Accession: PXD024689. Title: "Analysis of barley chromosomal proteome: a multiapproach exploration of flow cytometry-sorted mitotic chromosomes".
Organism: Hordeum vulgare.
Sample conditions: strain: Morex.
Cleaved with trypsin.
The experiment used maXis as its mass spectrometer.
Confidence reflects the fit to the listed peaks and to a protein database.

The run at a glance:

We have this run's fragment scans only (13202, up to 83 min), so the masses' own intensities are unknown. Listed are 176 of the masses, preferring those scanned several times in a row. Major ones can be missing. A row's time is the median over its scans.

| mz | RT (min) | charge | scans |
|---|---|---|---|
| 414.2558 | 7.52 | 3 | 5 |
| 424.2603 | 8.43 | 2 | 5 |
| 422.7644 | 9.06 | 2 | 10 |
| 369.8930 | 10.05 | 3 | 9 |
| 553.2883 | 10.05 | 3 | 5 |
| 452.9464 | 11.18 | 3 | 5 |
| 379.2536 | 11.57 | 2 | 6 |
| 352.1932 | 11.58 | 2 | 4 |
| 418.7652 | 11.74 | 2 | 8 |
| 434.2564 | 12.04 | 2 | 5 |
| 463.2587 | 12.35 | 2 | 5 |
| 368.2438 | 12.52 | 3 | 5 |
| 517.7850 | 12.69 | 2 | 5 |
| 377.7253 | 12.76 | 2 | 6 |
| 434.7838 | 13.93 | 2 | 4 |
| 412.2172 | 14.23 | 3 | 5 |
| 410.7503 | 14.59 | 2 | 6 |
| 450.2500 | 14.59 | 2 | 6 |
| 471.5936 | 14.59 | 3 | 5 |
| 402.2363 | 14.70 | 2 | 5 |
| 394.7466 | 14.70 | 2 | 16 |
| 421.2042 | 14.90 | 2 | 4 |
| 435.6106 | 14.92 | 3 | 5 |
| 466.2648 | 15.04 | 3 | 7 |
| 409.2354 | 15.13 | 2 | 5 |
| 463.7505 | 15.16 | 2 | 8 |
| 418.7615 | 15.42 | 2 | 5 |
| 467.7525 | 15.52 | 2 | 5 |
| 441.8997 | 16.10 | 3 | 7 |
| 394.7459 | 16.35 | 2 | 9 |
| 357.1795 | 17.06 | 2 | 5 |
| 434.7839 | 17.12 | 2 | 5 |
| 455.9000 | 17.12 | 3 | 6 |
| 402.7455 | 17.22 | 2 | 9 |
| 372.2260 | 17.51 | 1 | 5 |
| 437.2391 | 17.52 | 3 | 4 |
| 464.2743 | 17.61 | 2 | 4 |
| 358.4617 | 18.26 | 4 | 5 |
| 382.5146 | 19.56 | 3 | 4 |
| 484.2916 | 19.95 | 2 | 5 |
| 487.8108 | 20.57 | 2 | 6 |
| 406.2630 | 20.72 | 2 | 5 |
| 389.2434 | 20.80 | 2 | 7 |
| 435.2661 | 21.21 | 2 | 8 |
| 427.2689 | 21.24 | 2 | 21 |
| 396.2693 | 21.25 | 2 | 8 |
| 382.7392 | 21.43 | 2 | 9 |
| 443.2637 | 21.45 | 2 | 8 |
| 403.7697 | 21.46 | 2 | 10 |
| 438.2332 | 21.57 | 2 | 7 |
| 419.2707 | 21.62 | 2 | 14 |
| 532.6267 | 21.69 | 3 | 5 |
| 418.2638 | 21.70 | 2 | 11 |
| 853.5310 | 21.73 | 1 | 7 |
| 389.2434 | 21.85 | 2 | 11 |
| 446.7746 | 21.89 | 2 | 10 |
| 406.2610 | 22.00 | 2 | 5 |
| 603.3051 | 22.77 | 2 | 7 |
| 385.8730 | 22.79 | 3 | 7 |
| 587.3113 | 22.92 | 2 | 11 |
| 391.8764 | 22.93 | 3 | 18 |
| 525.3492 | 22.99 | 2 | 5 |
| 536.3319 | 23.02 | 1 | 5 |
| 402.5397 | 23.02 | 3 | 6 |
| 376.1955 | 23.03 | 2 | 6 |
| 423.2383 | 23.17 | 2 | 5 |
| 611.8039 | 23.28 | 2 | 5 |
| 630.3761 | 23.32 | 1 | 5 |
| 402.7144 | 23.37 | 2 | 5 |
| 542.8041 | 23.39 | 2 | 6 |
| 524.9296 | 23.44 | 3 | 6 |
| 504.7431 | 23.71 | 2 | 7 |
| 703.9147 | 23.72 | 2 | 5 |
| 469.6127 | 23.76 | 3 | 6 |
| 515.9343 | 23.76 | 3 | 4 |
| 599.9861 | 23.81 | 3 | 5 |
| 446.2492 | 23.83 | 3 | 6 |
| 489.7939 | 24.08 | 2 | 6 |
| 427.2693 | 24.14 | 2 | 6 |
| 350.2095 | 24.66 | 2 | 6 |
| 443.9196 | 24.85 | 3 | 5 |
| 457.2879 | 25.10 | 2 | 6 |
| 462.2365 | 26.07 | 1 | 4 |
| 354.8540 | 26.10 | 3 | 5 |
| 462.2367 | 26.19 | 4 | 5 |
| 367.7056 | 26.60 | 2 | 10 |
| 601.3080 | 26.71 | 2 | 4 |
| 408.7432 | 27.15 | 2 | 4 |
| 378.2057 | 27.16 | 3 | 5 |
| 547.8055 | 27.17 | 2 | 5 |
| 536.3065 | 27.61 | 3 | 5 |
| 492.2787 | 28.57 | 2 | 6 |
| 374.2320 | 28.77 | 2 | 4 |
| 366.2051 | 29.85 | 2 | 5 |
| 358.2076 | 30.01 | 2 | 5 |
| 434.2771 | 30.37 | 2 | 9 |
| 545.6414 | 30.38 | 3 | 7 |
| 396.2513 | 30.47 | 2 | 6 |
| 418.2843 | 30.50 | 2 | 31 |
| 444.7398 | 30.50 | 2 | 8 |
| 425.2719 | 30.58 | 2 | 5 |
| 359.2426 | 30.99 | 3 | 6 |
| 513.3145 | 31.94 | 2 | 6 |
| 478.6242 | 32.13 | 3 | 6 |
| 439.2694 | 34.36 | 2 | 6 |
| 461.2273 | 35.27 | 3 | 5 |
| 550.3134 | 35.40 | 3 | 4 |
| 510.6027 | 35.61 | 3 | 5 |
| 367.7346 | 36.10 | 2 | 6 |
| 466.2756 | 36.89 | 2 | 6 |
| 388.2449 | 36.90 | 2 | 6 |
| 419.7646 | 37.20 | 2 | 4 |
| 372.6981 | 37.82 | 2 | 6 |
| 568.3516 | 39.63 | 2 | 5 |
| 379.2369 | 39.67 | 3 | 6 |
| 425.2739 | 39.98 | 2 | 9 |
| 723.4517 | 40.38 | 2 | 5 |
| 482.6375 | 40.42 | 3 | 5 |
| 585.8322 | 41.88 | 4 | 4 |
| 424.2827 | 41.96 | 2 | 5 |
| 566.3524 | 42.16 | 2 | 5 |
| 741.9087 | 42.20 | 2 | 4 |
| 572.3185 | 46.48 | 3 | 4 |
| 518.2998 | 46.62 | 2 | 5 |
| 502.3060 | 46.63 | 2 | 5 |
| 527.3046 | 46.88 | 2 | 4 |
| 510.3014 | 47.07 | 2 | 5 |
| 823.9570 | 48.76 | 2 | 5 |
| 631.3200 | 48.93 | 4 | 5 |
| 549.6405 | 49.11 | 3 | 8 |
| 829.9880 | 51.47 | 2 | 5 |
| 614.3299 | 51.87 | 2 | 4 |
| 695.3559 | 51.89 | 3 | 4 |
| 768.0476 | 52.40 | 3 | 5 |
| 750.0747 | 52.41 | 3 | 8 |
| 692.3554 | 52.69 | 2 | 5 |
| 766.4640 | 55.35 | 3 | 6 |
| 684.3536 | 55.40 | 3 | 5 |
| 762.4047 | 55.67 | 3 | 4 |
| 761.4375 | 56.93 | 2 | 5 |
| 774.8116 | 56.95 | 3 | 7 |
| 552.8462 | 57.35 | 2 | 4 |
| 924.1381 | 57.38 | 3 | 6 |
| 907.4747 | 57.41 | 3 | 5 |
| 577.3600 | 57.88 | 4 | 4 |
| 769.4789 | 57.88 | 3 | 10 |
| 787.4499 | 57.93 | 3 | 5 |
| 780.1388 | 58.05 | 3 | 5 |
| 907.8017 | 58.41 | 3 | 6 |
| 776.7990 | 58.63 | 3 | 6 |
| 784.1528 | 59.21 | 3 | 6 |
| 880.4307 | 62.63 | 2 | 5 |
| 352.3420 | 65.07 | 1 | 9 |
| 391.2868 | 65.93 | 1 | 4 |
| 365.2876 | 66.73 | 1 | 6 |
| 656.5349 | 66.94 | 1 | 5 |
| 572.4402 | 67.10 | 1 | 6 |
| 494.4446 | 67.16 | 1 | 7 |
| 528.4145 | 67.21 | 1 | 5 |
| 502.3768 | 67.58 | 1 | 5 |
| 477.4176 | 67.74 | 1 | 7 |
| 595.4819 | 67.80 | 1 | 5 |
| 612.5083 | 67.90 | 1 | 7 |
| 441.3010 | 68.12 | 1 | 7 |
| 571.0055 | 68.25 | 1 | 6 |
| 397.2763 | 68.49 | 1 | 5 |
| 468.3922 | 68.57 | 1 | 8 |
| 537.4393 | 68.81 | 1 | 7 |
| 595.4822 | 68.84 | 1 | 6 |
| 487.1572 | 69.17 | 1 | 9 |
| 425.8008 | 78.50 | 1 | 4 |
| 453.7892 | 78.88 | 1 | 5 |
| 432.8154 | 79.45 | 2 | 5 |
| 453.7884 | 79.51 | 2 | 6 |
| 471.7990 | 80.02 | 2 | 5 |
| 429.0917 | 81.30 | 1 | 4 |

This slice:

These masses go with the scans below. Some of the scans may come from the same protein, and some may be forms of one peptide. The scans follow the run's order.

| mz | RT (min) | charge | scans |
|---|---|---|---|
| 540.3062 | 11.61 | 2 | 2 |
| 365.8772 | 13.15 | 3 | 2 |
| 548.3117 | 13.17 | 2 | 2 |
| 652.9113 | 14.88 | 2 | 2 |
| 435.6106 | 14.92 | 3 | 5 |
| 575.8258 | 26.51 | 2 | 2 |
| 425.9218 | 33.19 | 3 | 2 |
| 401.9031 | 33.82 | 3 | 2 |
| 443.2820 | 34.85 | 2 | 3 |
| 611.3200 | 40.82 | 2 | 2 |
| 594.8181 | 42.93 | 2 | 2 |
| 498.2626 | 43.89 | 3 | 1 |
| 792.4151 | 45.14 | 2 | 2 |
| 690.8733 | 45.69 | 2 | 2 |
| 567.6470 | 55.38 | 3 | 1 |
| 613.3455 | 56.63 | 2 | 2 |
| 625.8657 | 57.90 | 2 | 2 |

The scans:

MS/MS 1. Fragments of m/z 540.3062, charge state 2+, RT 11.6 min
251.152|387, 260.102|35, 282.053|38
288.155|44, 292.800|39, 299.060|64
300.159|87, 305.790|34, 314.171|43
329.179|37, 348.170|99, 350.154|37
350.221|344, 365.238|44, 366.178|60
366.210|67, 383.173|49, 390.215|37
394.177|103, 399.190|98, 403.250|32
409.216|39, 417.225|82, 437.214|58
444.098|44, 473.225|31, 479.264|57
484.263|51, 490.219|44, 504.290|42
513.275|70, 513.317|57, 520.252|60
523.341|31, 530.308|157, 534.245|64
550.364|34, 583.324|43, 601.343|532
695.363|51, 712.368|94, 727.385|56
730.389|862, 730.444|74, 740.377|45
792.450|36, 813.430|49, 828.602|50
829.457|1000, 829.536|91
Peaks accounted for: 251.152 b2, 300.159 VEA internal, 314.171 EAL internal, 348.170 HVE-H2O internal, 350.221 b3, 366.178 HVE internal, 417.225 y3, 437.214 HVEA internal, 479.264 b4, 530.308 y4, 601.343 y5, 730.389 y6, 829.457 y7
Best match: LHVEALQNR
Confidence in the match: 99%
Source protein: E1 ubiquitin-activating enzyme (LOC123395717, A0A8I6YFF0)

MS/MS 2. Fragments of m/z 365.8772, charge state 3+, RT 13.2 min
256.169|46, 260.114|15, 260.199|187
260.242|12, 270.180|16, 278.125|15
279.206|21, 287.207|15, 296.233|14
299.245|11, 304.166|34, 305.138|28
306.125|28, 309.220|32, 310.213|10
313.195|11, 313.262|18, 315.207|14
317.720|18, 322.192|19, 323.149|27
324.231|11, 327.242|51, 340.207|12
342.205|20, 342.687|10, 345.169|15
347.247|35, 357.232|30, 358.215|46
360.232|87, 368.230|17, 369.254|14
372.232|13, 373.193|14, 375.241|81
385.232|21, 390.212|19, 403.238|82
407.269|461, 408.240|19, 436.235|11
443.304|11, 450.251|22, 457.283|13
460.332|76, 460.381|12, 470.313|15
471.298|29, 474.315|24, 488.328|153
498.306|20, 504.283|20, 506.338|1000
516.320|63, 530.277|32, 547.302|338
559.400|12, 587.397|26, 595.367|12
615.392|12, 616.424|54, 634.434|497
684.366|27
Peaks accounted for: 322.192 y2, 342.687 y5++, 450.251 y3, 530.277 y4-NH3, 547.302 y4, 684.366 y5
Best match: LLANHPQFR
Confidence in the match: 90%
Source protein: Probable N-acetyl-gamma-glutamyl-phosphate reductase, chloroplastic (F2CSU5)

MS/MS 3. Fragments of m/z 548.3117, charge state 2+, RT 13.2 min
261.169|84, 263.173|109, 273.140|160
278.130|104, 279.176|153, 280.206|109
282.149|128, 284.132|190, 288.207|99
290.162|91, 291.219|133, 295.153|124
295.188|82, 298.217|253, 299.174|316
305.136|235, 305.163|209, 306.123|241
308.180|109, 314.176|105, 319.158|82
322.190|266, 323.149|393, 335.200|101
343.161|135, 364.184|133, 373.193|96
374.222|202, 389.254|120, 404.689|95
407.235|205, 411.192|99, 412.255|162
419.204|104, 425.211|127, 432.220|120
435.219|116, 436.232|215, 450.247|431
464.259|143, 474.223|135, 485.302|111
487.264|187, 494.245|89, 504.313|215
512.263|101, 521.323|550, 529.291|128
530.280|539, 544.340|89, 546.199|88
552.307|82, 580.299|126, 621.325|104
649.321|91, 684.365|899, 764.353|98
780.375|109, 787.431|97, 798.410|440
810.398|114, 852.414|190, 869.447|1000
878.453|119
The same neutral mass as scan 2, in a different charge state and at about the same time. Shared peaks include that scan's y2, y3 and y5.
Peaks accounted for: 280.206 b3-H2O, 298.217 b3, 299.174 LAN internal, 305.163 y2-NH3, 322.190 y2, 323.149 ANH internal, 373.193 PQF internal, 412.255 b4, 435.219 y7++, 436.232 LANH internal, 450.247 y3, 529.291 y4-H2O, 530.280 y4-NH3, 684.365 y5, 798.410 y6, 852.414 y7-NH3, 869.447 y7
Best match: LLANHPQFR
Confidence in the match: 98%
Source protein: Probable N-acetyl-gamma-glutamyl-phosphate reductase, chloroplastic (F2CSU5)

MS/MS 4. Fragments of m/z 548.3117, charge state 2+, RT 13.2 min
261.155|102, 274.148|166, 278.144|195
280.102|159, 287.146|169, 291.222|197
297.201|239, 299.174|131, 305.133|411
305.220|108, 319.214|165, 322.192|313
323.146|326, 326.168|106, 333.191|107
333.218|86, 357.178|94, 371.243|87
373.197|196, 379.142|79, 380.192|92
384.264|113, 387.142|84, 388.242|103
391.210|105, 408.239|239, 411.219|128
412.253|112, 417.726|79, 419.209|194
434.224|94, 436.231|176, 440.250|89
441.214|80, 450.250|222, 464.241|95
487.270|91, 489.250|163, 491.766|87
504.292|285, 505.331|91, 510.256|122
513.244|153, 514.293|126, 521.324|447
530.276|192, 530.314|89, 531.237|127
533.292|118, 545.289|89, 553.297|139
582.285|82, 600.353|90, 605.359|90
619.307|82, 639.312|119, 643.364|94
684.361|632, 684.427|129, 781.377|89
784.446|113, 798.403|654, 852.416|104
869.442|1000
The same precursor as scan 3 and at about the same time. Recurring here: scan 3's b4, y2, y3, y5, y6 and y7.
Peaks accounted for: 274.148 y4++, 299.174 LAN internal, 322.192 y2, 323.146 ANH internal, 384.264 a4, 412.253 b4, 436.231 LANH internal, 450.250 y3, 491.766 y8++, 530.276 y4-NH3, 684.361 y5, 781.377 y6-NH3, 798.403 y6, 852.416 y7-NH3, 869.442 y7
Best match: LLANHPQFR
Confidence in the match: 99%
Source protein: Probable N-acetyl-gamma-glutamyl-phosphate reductase, chloroplastic (F2CSU5)

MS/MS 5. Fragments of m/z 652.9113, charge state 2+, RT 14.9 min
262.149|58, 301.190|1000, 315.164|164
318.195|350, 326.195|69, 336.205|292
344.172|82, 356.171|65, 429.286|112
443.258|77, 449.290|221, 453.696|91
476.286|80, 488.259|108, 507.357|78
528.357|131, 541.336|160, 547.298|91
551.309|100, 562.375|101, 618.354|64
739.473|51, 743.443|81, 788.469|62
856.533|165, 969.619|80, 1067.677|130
Peaks accounted for: 301.190 y3, 318.195 b3-H2O, 336.205 b3, 429.286 y4, 449.290 b4, 528.357 y5, 562.375 b5, 743.443 y7, 856.533 y8, 969.619 y9
Best match: HVVLITNVKPGK
Confidence in the match: 99%
Source protein: Predicted protein (F2CS08)

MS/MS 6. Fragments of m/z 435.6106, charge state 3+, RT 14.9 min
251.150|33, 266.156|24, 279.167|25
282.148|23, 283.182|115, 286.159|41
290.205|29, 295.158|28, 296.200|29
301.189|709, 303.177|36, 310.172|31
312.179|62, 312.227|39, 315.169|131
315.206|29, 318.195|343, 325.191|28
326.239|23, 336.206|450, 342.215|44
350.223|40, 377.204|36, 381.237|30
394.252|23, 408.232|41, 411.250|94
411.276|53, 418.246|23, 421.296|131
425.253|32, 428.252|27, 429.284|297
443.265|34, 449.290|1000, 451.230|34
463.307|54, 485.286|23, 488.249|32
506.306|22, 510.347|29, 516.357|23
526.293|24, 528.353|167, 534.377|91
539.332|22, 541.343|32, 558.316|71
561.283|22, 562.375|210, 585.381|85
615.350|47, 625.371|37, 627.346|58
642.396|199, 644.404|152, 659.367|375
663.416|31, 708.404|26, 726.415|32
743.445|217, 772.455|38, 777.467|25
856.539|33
The same neutral mass as scan 5, in a different charge state and at about the same time. The peaks in common include that scan's b3, b4, b5, y3, y4, y5, y7 and y8.
Peaks accounted for: 301.189 y3, 315.169 TNV internal, 318.195 b3-H2O, 336.206 b3, 342.215 NVK internal, 411.276 y4-H2O, 421.296 a4, 428.252 ITNV internal, 429.284 y4, 443.265 TNVK internal, 449.290 b4, 528.353 y5, 534.377 a5, 562.375 b5, 625.371 y6-NH3, 642.396 y6, 663.416 b6, 726.415 y7-NH3, 743.445 y7, 777.467 b7, 856.539 y8
Best match: HVVLITNVKPGK
Confidence in the match: 99%
Source protein: Predicted protein (F2CS08)

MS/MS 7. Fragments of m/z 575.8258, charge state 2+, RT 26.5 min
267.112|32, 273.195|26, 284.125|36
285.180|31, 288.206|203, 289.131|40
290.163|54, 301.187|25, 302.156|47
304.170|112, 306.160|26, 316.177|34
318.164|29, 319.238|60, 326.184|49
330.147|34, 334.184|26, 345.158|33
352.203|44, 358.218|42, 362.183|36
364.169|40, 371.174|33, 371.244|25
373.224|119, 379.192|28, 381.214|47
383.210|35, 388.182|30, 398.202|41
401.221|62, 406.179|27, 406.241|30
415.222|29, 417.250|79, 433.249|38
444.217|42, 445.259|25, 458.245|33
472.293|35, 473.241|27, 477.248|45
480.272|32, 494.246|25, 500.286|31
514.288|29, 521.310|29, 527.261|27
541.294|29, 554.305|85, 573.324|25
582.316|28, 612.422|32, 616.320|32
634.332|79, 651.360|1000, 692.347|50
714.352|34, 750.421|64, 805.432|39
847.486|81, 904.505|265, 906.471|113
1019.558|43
Peaks accounted for: 267.112 HE internal, 288.206 y2, 304.170 b3, 326.184 y5++, 373.224 a4, 383.210 b4-H2O, 401.221 b4, 417.250 y3, 472.293 a5, 477.248 PHEL internal, 500.286 b5, 554.305 y4, 634.332 y5-NH3, 651.360 y5, 750.421 y6, 847.486 y7, 904.505 y8
Best match: VFGPVPHELR
Confidence in the match: 99%
Source protein: 50S ribosomal protein L14, chloroplastic (F2DFD9)

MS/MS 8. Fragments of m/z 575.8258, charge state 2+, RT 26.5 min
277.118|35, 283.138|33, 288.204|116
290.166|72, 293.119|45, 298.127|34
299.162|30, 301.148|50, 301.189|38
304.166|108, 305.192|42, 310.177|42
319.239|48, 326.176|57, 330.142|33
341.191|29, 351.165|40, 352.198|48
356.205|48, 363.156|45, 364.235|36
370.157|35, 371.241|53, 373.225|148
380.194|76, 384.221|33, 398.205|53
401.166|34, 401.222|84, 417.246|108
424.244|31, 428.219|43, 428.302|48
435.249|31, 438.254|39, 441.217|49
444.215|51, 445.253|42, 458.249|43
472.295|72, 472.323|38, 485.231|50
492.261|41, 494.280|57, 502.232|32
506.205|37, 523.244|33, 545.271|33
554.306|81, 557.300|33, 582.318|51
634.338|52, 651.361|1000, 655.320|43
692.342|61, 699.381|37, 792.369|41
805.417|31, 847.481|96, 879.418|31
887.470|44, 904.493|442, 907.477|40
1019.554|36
The same precursor as scan 7 and at about the same time. Shared peaks include scan 7's b3, b4, y2, y3, y4, y5, y7 and y8.
Peaks accounted for: 288.204 y2, 304.166 b3, 373.225 a4, 380.194 HEL internal, 401.222 b4, 417.246 y3, 424.244 y7++, 554.306 y4, 634.338 y5-NH3, 651.361 y5, 847.481 y7, 887.470 y8-NH3, 904.493 y8
Best match: VFGPVPHELR
Confidence in the match: 99%
Source protein: 50S ribosomal protein L14, chloroplastic (F2DFD9)

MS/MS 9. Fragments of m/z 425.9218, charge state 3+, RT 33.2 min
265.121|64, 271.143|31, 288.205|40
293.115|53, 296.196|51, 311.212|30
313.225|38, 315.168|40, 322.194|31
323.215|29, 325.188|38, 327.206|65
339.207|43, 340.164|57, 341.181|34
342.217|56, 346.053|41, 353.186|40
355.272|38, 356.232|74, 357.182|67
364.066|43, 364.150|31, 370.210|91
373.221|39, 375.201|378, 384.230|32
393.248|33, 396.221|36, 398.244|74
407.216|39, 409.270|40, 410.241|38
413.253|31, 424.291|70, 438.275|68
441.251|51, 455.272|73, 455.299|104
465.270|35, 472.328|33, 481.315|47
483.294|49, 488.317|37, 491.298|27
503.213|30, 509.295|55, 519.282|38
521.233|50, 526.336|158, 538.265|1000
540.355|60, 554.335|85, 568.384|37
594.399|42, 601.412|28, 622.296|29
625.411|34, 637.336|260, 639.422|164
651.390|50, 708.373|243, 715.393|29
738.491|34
Peaks accounted for: 265.121 YE-CO internal, 293.115 YE internal, 311.212 b6-H2O++, 327.206 NVL internal, 339.207 b3-NH3, 342.217 KNV internal, 356.232 b3, 364.150 YEA internal, 375.201 y3, 398.244 NVLA internal, 438.275 b4-NH3, 455.299 b4, 521.233 y4-NH3, 538.265 y4, 568.384 b5, 637.336 y5, 639.422 b6, 708.373 y6, 738.491 b7
Best match: IKNVLAVYEAR
Confidence in the match: 99%
Source protein: glutathione transferase (LOC123444485, A0A8I6XQZ6)

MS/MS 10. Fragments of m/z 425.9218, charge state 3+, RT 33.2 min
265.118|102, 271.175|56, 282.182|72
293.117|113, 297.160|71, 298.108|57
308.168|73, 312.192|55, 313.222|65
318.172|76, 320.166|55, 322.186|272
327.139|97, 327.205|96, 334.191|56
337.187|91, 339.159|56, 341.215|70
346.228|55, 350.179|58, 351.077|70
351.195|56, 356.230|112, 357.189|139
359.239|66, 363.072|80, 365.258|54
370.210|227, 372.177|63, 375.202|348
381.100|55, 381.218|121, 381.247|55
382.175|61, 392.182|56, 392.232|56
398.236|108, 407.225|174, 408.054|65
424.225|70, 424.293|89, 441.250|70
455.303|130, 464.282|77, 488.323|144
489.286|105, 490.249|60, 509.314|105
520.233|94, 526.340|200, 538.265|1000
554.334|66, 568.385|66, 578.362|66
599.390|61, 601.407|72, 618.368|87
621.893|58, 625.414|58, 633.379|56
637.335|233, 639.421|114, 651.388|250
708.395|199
The same precursor as scan 9 and at about the same time. Recurring here: scan 9's b3, b4, b5, b6, y3, y4 and y5.
Peaks accounted for: 327.205 NVL internal, 356.230 b3, 357.189 y3-H2O, 375.202 y3, 392.182 VYE internal, 455.303 b4, 538.265 y4, 568.385 b5, 637.335 y5, 639.421 b6
Best match: IKNVLAVYEAR
Confidence in the match: 99%
Source protein: glutathione transferase (LOC123444485, A0A8I6XQZ6)

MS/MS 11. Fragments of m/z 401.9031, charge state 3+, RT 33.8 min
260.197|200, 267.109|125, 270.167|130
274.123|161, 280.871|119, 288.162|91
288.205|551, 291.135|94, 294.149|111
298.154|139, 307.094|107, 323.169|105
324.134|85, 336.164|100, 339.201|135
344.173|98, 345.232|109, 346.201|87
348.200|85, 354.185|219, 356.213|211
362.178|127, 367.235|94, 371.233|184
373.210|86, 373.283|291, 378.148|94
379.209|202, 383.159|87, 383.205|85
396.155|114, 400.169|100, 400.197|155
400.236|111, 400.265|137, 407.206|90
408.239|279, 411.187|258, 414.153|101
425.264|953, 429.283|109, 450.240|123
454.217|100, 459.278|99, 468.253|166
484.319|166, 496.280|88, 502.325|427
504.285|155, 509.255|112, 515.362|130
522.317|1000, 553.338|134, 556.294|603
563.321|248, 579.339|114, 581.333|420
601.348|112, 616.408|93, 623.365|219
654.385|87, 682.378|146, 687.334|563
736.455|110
Peaks accounted for: 288.205 y2, 408.239 y3-NH3, 425.264 y3, 450.240 b4-H2O, 468.253 b4, 522.317 y4, 553.338 a5, 563.321 b5-H2O, 581.333 b5, 623.365 y5, 654.385 a6, 682.378 b6, 736.455 y6
Best match: [Gln->pyro-Glu]-QLDKITPHLR
Confidence in the match: 99%
Source protein: Predicted protein (F2CS08)

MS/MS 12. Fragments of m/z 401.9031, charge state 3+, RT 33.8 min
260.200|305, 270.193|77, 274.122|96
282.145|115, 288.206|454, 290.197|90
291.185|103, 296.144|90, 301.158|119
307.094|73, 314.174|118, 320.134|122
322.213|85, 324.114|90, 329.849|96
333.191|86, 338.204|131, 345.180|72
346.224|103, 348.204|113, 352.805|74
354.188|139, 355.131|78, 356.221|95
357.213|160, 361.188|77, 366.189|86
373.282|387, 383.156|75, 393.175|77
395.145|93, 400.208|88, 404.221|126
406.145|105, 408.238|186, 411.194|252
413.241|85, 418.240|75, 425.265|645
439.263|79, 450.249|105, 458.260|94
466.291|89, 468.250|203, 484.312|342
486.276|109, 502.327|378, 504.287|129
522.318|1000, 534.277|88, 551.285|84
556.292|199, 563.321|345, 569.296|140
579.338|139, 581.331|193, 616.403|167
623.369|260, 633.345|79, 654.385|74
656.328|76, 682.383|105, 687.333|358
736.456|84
The same precursor as scan 11 and at about the same time. Recurring here: scan 11's b4, b5, b6, y2, y3, y4, y5 and y6.
Peaks accounted for: 270.193 y2-H2O, 288.206 y2, 348.204 PHL internal, 408.238 y3-NH3, 425.265 y3, 468.250 b4, 522.318 y4, 563.321 b5-H2O, 581.331 b5, 623.369 y5, 654.385 a6, 682.383 b6, 736.456 y6
Best match: [Gln->pyro-Glu]-QLDKITPHLR
Confidence in the match: 99%
Source protein: Predicted protein (F2CS08)

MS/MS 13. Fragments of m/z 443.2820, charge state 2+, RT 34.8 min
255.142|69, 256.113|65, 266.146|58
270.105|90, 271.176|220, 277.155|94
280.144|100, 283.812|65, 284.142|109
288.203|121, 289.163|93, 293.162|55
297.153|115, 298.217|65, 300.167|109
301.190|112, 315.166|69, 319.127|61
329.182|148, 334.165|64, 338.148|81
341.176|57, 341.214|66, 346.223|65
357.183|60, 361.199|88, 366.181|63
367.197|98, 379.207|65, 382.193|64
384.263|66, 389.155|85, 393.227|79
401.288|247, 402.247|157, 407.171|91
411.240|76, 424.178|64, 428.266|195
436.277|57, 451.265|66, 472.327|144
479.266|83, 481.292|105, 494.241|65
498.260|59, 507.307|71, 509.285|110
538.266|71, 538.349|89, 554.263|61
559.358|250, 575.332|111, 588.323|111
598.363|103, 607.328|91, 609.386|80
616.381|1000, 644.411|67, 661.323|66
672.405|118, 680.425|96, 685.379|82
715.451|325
Peaks accounted for: 271.176 y2-NH3, 288.203 y2, 315.166 VGSA internal, 329.182 GSAI internal, 384.263 y3-NH3, 401.288 y3, 472.327 y4, 559.358 y5, 598.363 b7, 616.381 y6, 715.451 y7
Best match: GLVGSAILR
Confidence in the match: 99%
Source protein: GDP-L-fucose synthase (F2EC12)
Looks chimeric with: EHASLLAAHLLR (3+), giving 338.148 b3, 538.266 b5, 538.349 y4, 609.386 y5, 680.425 y6

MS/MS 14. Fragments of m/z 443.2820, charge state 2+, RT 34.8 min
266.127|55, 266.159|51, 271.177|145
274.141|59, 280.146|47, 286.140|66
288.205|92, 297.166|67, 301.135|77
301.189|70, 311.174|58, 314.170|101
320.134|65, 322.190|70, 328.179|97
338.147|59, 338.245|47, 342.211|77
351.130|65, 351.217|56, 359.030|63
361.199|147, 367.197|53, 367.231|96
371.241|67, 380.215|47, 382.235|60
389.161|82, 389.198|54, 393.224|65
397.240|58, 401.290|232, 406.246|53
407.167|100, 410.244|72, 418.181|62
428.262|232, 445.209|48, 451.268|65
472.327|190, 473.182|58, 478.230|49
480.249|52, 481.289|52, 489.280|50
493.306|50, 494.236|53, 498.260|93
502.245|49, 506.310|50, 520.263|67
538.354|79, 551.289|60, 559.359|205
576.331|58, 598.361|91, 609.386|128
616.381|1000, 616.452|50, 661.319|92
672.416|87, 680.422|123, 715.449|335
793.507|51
The same precursor as scan 13 and at about the same time. The peaks in common include scan 13's b7, y2, y3, y4, y5, y6 and y7.
Peaks accounted for: 271.177 y2-NH3, 288.205 y2, 401.290 y3, 472.327 y4, 559.359 y5, 598.361 b7, 616.381 y6, 715.449 y7
Best match: GLVGSAILR
Confidence in the match: 99%
Source protein: GDP-L-fucose synthase (F2EC12)
Looks chimeric with: EHASLLAAHLLR (3+), giving 338.147 b3, 609.386 y5, 680.422 y6, 793.507 y7

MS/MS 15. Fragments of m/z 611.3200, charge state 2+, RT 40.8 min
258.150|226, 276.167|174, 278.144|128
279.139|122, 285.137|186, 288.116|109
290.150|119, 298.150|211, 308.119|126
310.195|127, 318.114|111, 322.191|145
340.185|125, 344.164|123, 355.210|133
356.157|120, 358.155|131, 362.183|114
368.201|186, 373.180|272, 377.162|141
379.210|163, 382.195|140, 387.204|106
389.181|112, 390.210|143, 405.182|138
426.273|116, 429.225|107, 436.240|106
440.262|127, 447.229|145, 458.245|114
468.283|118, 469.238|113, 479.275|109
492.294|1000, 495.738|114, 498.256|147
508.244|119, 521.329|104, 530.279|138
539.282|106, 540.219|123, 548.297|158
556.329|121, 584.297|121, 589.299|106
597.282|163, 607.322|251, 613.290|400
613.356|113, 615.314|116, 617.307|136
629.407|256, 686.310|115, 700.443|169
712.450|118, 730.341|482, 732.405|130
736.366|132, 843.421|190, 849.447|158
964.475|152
Peaks accounted for: 356.157 b3-NH3, 362.183 y3-NH3, 373.180 b3, 379.210 y3, 469.238 b4-NH3, 492.294 y4, 607.322 y5, 615.314 b5, 730.341 b6, 736.366 y6, 843.421 b7, 849.447 y7, 964.475 y8
Best match: TRDLEDLFGR
Confidence in the match: 99%
Source protein: Uncharacterized protein (LOC123443062, A0A8I6XW60)

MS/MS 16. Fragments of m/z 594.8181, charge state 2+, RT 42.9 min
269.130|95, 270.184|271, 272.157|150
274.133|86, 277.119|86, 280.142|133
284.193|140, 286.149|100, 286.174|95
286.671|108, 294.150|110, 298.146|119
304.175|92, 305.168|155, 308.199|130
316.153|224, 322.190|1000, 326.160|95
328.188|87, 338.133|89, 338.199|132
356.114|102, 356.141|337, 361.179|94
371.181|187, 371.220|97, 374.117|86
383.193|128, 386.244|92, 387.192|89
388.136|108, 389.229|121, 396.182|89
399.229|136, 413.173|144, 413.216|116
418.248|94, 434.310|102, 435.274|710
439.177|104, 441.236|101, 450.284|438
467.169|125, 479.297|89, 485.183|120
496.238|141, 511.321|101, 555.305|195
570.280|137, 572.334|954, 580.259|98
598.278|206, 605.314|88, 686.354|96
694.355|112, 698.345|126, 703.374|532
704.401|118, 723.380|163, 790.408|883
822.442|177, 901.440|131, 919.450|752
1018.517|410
Peaks accounted for: 270.184 b3, 305.168 y2-NH3, 316.153 VES internal, 322.190 y2, 338.133 SMH-H2O internal, 356.141 SMH internal, 387.192 y6-NH3++, 399.229 b4, 418.248 y3-NH3, 435.274 y3, 485.183 ESMH internal, 555.305 y4-NH3, 572.334 y4, 686.354 y5-NH3, 703.374 y5, 790.408 y6, 901.440 y7-H2O, 919.450 y7, 1018.517 y8
Best match: GLVESMHIFR
Confidence in the match: 99%
Source protein: Uncharacterized protein (LOC123442926, A0A8I6XBR3)

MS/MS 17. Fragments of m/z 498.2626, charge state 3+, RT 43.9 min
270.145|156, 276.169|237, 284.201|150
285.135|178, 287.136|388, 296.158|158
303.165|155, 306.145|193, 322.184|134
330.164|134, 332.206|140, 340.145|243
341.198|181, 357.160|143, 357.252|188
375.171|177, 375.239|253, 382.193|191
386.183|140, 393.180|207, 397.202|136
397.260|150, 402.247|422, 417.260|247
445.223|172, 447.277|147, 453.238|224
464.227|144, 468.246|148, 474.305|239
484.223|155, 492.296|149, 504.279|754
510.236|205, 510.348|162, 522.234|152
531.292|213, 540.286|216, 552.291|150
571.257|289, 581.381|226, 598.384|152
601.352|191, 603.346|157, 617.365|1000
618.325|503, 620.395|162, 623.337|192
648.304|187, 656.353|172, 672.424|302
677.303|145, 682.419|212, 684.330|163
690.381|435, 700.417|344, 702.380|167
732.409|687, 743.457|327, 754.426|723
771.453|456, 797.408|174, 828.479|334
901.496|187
Peaks accounted for: 276.169 y2, 287.136 b4, 306.145 GFT internal, 375.239 y3, 386.183 TFH internal, 393.180 SGFT internal, 504.279 y4, 617.365 y5, 754.426 y6, 901.496 y7
Best match: AGASGFTFHIEVTR
Confidence in the match: 99%
Source protein: Ribulose-phosphate 3-epimerase (LOC123399764, F2E8F6)

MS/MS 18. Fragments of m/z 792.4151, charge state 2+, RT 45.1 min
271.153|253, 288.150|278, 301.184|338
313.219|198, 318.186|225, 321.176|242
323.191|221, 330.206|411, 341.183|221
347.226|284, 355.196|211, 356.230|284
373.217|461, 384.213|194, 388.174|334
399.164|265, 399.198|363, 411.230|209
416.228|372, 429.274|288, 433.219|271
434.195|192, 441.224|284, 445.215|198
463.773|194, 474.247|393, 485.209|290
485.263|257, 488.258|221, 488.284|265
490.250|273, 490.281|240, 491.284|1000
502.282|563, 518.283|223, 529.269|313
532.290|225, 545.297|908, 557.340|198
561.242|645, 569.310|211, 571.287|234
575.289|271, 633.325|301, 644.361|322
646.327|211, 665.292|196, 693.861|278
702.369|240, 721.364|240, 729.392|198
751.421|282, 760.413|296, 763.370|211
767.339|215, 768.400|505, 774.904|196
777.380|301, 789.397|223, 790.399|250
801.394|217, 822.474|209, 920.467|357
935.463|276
Peaks accounted for: none
Best match: unassigned

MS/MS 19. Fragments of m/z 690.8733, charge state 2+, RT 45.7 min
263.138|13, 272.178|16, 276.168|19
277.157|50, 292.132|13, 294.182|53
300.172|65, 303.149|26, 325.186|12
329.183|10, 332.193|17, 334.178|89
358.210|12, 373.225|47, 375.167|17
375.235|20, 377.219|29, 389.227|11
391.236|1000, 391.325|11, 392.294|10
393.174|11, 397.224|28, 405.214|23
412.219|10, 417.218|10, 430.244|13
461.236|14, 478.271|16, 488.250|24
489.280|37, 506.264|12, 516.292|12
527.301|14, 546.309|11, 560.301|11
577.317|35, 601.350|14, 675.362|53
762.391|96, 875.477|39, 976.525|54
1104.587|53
Peaks accounted for: 276.168 y2, 277.157 b2, 292.132 YGA internal, 334.178 b3, 358.210 y3-NH3, 375.235 y3, 377.219 a4, 405.214 b4, 478.271 a5, 488.250 b5-H2O, 489.280 y4, 506.264 b5, 675.362 y5, 762.391 y6, 875.477 y7, 976.525 y8, 1104.587 y10
Best match: LYGATLSWNVTR
Confidence in the match: 99%
Source protein: glutathione transferase (LOC123444485, A0A8I6XQZ6)

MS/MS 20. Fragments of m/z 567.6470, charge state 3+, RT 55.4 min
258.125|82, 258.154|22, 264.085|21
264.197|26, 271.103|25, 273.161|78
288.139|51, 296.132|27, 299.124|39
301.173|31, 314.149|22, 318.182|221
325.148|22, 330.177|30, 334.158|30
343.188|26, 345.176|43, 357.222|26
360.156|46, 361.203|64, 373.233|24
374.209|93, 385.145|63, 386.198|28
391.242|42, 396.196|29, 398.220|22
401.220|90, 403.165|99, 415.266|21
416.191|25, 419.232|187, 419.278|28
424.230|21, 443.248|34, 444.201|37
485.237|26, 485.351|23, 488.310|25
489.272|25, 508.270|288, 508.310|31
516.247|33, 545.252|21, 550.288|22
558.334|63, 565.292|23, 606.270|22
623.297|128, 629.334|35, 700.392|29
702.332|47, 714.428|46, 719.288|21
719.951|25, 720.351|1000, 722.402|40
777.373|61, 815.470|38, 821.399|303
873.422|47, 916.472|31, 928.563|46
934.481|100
Peaks accounted for: 258.125 b2, 444.201 b3, 545.252 b4, 558.334 y5, 714.428 y6, 722.402 y12++, 815.470 y7, 928.563 y8
Best match: AWWTDLLTRPSVQK
Confidence in the match: 90%
Source protein: glutathione transferase (LOC123444485, A0A8I6XQZ6)

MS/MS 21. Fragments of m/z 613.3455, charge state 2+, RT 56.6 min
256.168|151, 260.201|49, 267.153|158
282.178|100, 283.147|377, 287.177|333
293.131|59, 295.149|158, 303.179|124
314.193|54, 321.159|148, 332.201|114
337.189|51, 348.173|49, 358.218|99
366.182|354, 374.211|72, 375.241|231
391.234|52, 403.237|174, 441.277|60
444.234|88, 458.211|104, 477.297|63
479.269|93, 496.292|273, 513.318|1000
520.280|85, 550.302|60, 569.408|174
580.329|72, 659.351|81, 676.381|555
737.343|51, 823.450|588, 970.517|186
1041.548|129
Peaks accounted for: 256.168 b3, 303.179 y3, 332.201 LAF internal, 366.182 AFF internal, 374.211 YPL internal, 375.241 a4, 403.237 b4, 458.211 FFY internal, 479.269 LAFF internal, 496.292 y5-NH3, 513.318 y5, 550.302 b5, 659.351 y6-NH3, 676.381 y6, 823.450 y7, 970.517 y8, 1041.548 y9
Best match: ALAFFYPLAGR
Confidence in the match: 99%
Source protein: Uncharacterized protein (LOC123442926, A0A8I6XBR3)

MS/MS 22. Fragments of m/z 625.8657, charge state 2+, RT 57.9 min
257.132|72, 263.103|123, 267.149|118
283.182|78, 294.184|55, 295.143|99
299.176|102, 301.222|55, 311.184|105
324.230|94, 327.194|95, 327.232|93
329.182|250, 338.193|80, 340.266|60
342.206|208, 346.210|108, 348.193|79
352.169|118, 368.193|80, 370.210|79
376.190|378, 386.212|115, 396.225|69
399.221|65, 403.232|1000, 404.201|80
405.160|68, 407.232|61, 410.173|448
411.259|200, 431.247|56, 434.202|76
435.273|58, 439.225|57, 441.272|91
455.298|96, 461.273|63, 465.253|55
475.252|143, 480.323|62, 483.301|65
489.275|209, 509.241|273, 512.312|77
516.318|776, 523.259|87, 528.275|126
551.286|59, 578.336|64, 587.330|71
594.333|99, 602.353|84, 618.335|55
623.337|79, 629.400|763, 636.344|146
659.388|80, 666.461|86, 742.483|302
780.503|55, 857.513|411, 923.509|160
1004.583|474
Peaks accounted for: 263.103 FD internal, 267.149 FF-CO internal, 295.143 FF internal, 329.182 y3-NH3, 342.206 DIL internal, 346.210 y3, 370.210 IGQA internal, 376.190 FDI internal, 403.232 y4, 410.173 FFD internal, 489.275 FDIL internal, 509.241 b4, 516.318 y5, 523.259 FFDI internal, 629.400 y6, 742.483 y7, 857.513 y8, 1004.583 y9
Best match: VFFDILIGQAK
Confidence in the match: 99%
Source protein: Peptidyl-prolyl cis-trans isomerase (LOC123446794, M0WK44)

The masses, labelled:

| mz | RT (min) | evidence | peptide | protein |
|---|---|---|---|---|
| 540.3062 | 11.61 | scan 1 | LHVEALQNR | E1 ubiquitin-activating enzyme (A0A8I6YFF0) |
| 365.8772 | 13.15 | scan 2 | LLANHPQFR | Probable N-acetyl-gamma-glutamyl-phosphate reductase, chloroplastic (F2CSU5) |
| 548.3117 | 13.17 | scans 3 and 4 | LLANHPQFR | Probable N-acetyl-gamma-glutamyl-phosphate reductase, chloroplastic (F2CSU5) |
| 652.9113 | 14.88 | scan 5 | HVVLITNVKPGK | Predicted protein (F2CS08) |
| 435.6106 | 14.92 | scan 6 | HVVLITNVKPGK | Predicted protein (F2CS08) |
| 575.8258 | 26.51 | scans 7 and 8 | VFGPVPHELR | 50S ribosomal protein L14, chloroplastic (F2DFD9) |
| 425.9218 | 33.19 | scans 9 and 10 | IKNVLAVYEAR | glutathione transferase (A0A8I6XQZ6) |
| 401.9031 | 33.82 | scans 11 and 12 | [Gln->pyro-Glu]-QLDKITPHLR | Predicted protein (F2CS08) |
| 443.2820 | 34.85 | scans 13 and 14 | GLVGSAILR | GDP-L-fucose synthase (F2EC12) |
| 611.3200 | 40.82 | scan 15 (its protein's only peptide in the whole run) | TRDLEDLFGR | Uncharacterized protein (A0A8I6XW60) (rests on one peptide) |
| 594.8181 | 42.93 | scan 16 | GLVESMHIFR | Uncharacterized protein (A0A8I6XBR3) |
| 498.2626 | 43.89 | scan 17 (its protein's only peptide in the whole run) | AGASGFTFHIEVTR | Ribulose-phosphate 3-epimerase (F2E8F6) (rests on one peptide) |
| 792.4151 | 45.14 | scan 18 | not assigned | - |
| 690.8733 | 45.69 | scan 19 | LYGATLSWNVTR | glutathione transferase (A0A8I6XQZ6) |
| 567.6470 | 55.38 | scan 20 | AWWTDLLTRPSVQK | glutathione transferase (A0A8I6XQZ6) |
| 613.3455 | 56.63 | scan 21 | ALAFFYPLAGR | Uncharacterized protein (A0A8I6XBR3) |
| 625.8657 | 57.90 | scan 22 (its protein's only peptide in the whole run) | VFFDILIGQAK | Peptidyl-prolyl cis-trans isomerase (M0WK44) (rests on one peptide) |

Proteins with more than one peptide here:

- Scans 5, 6, 11 and 12: 2 peptides of Predicted protein (F2CS08). These scans cover residues 327-338 and 393-402 of its 433 residues.
- Scans 9, 10, 19 and 20: 3 peptides of glutathione transferase (LOC123444485, A0A8I6XQZ6). These scans cover residues 92-103, 225-235 and 278-291 of its 298 residues.
- Scans 16 and 21: 2 peptides of Uncharacterized protein (LOC123442926, A0A8I6XBR3). These scans cover residues 40-49 and 66-76 of its 419 residues.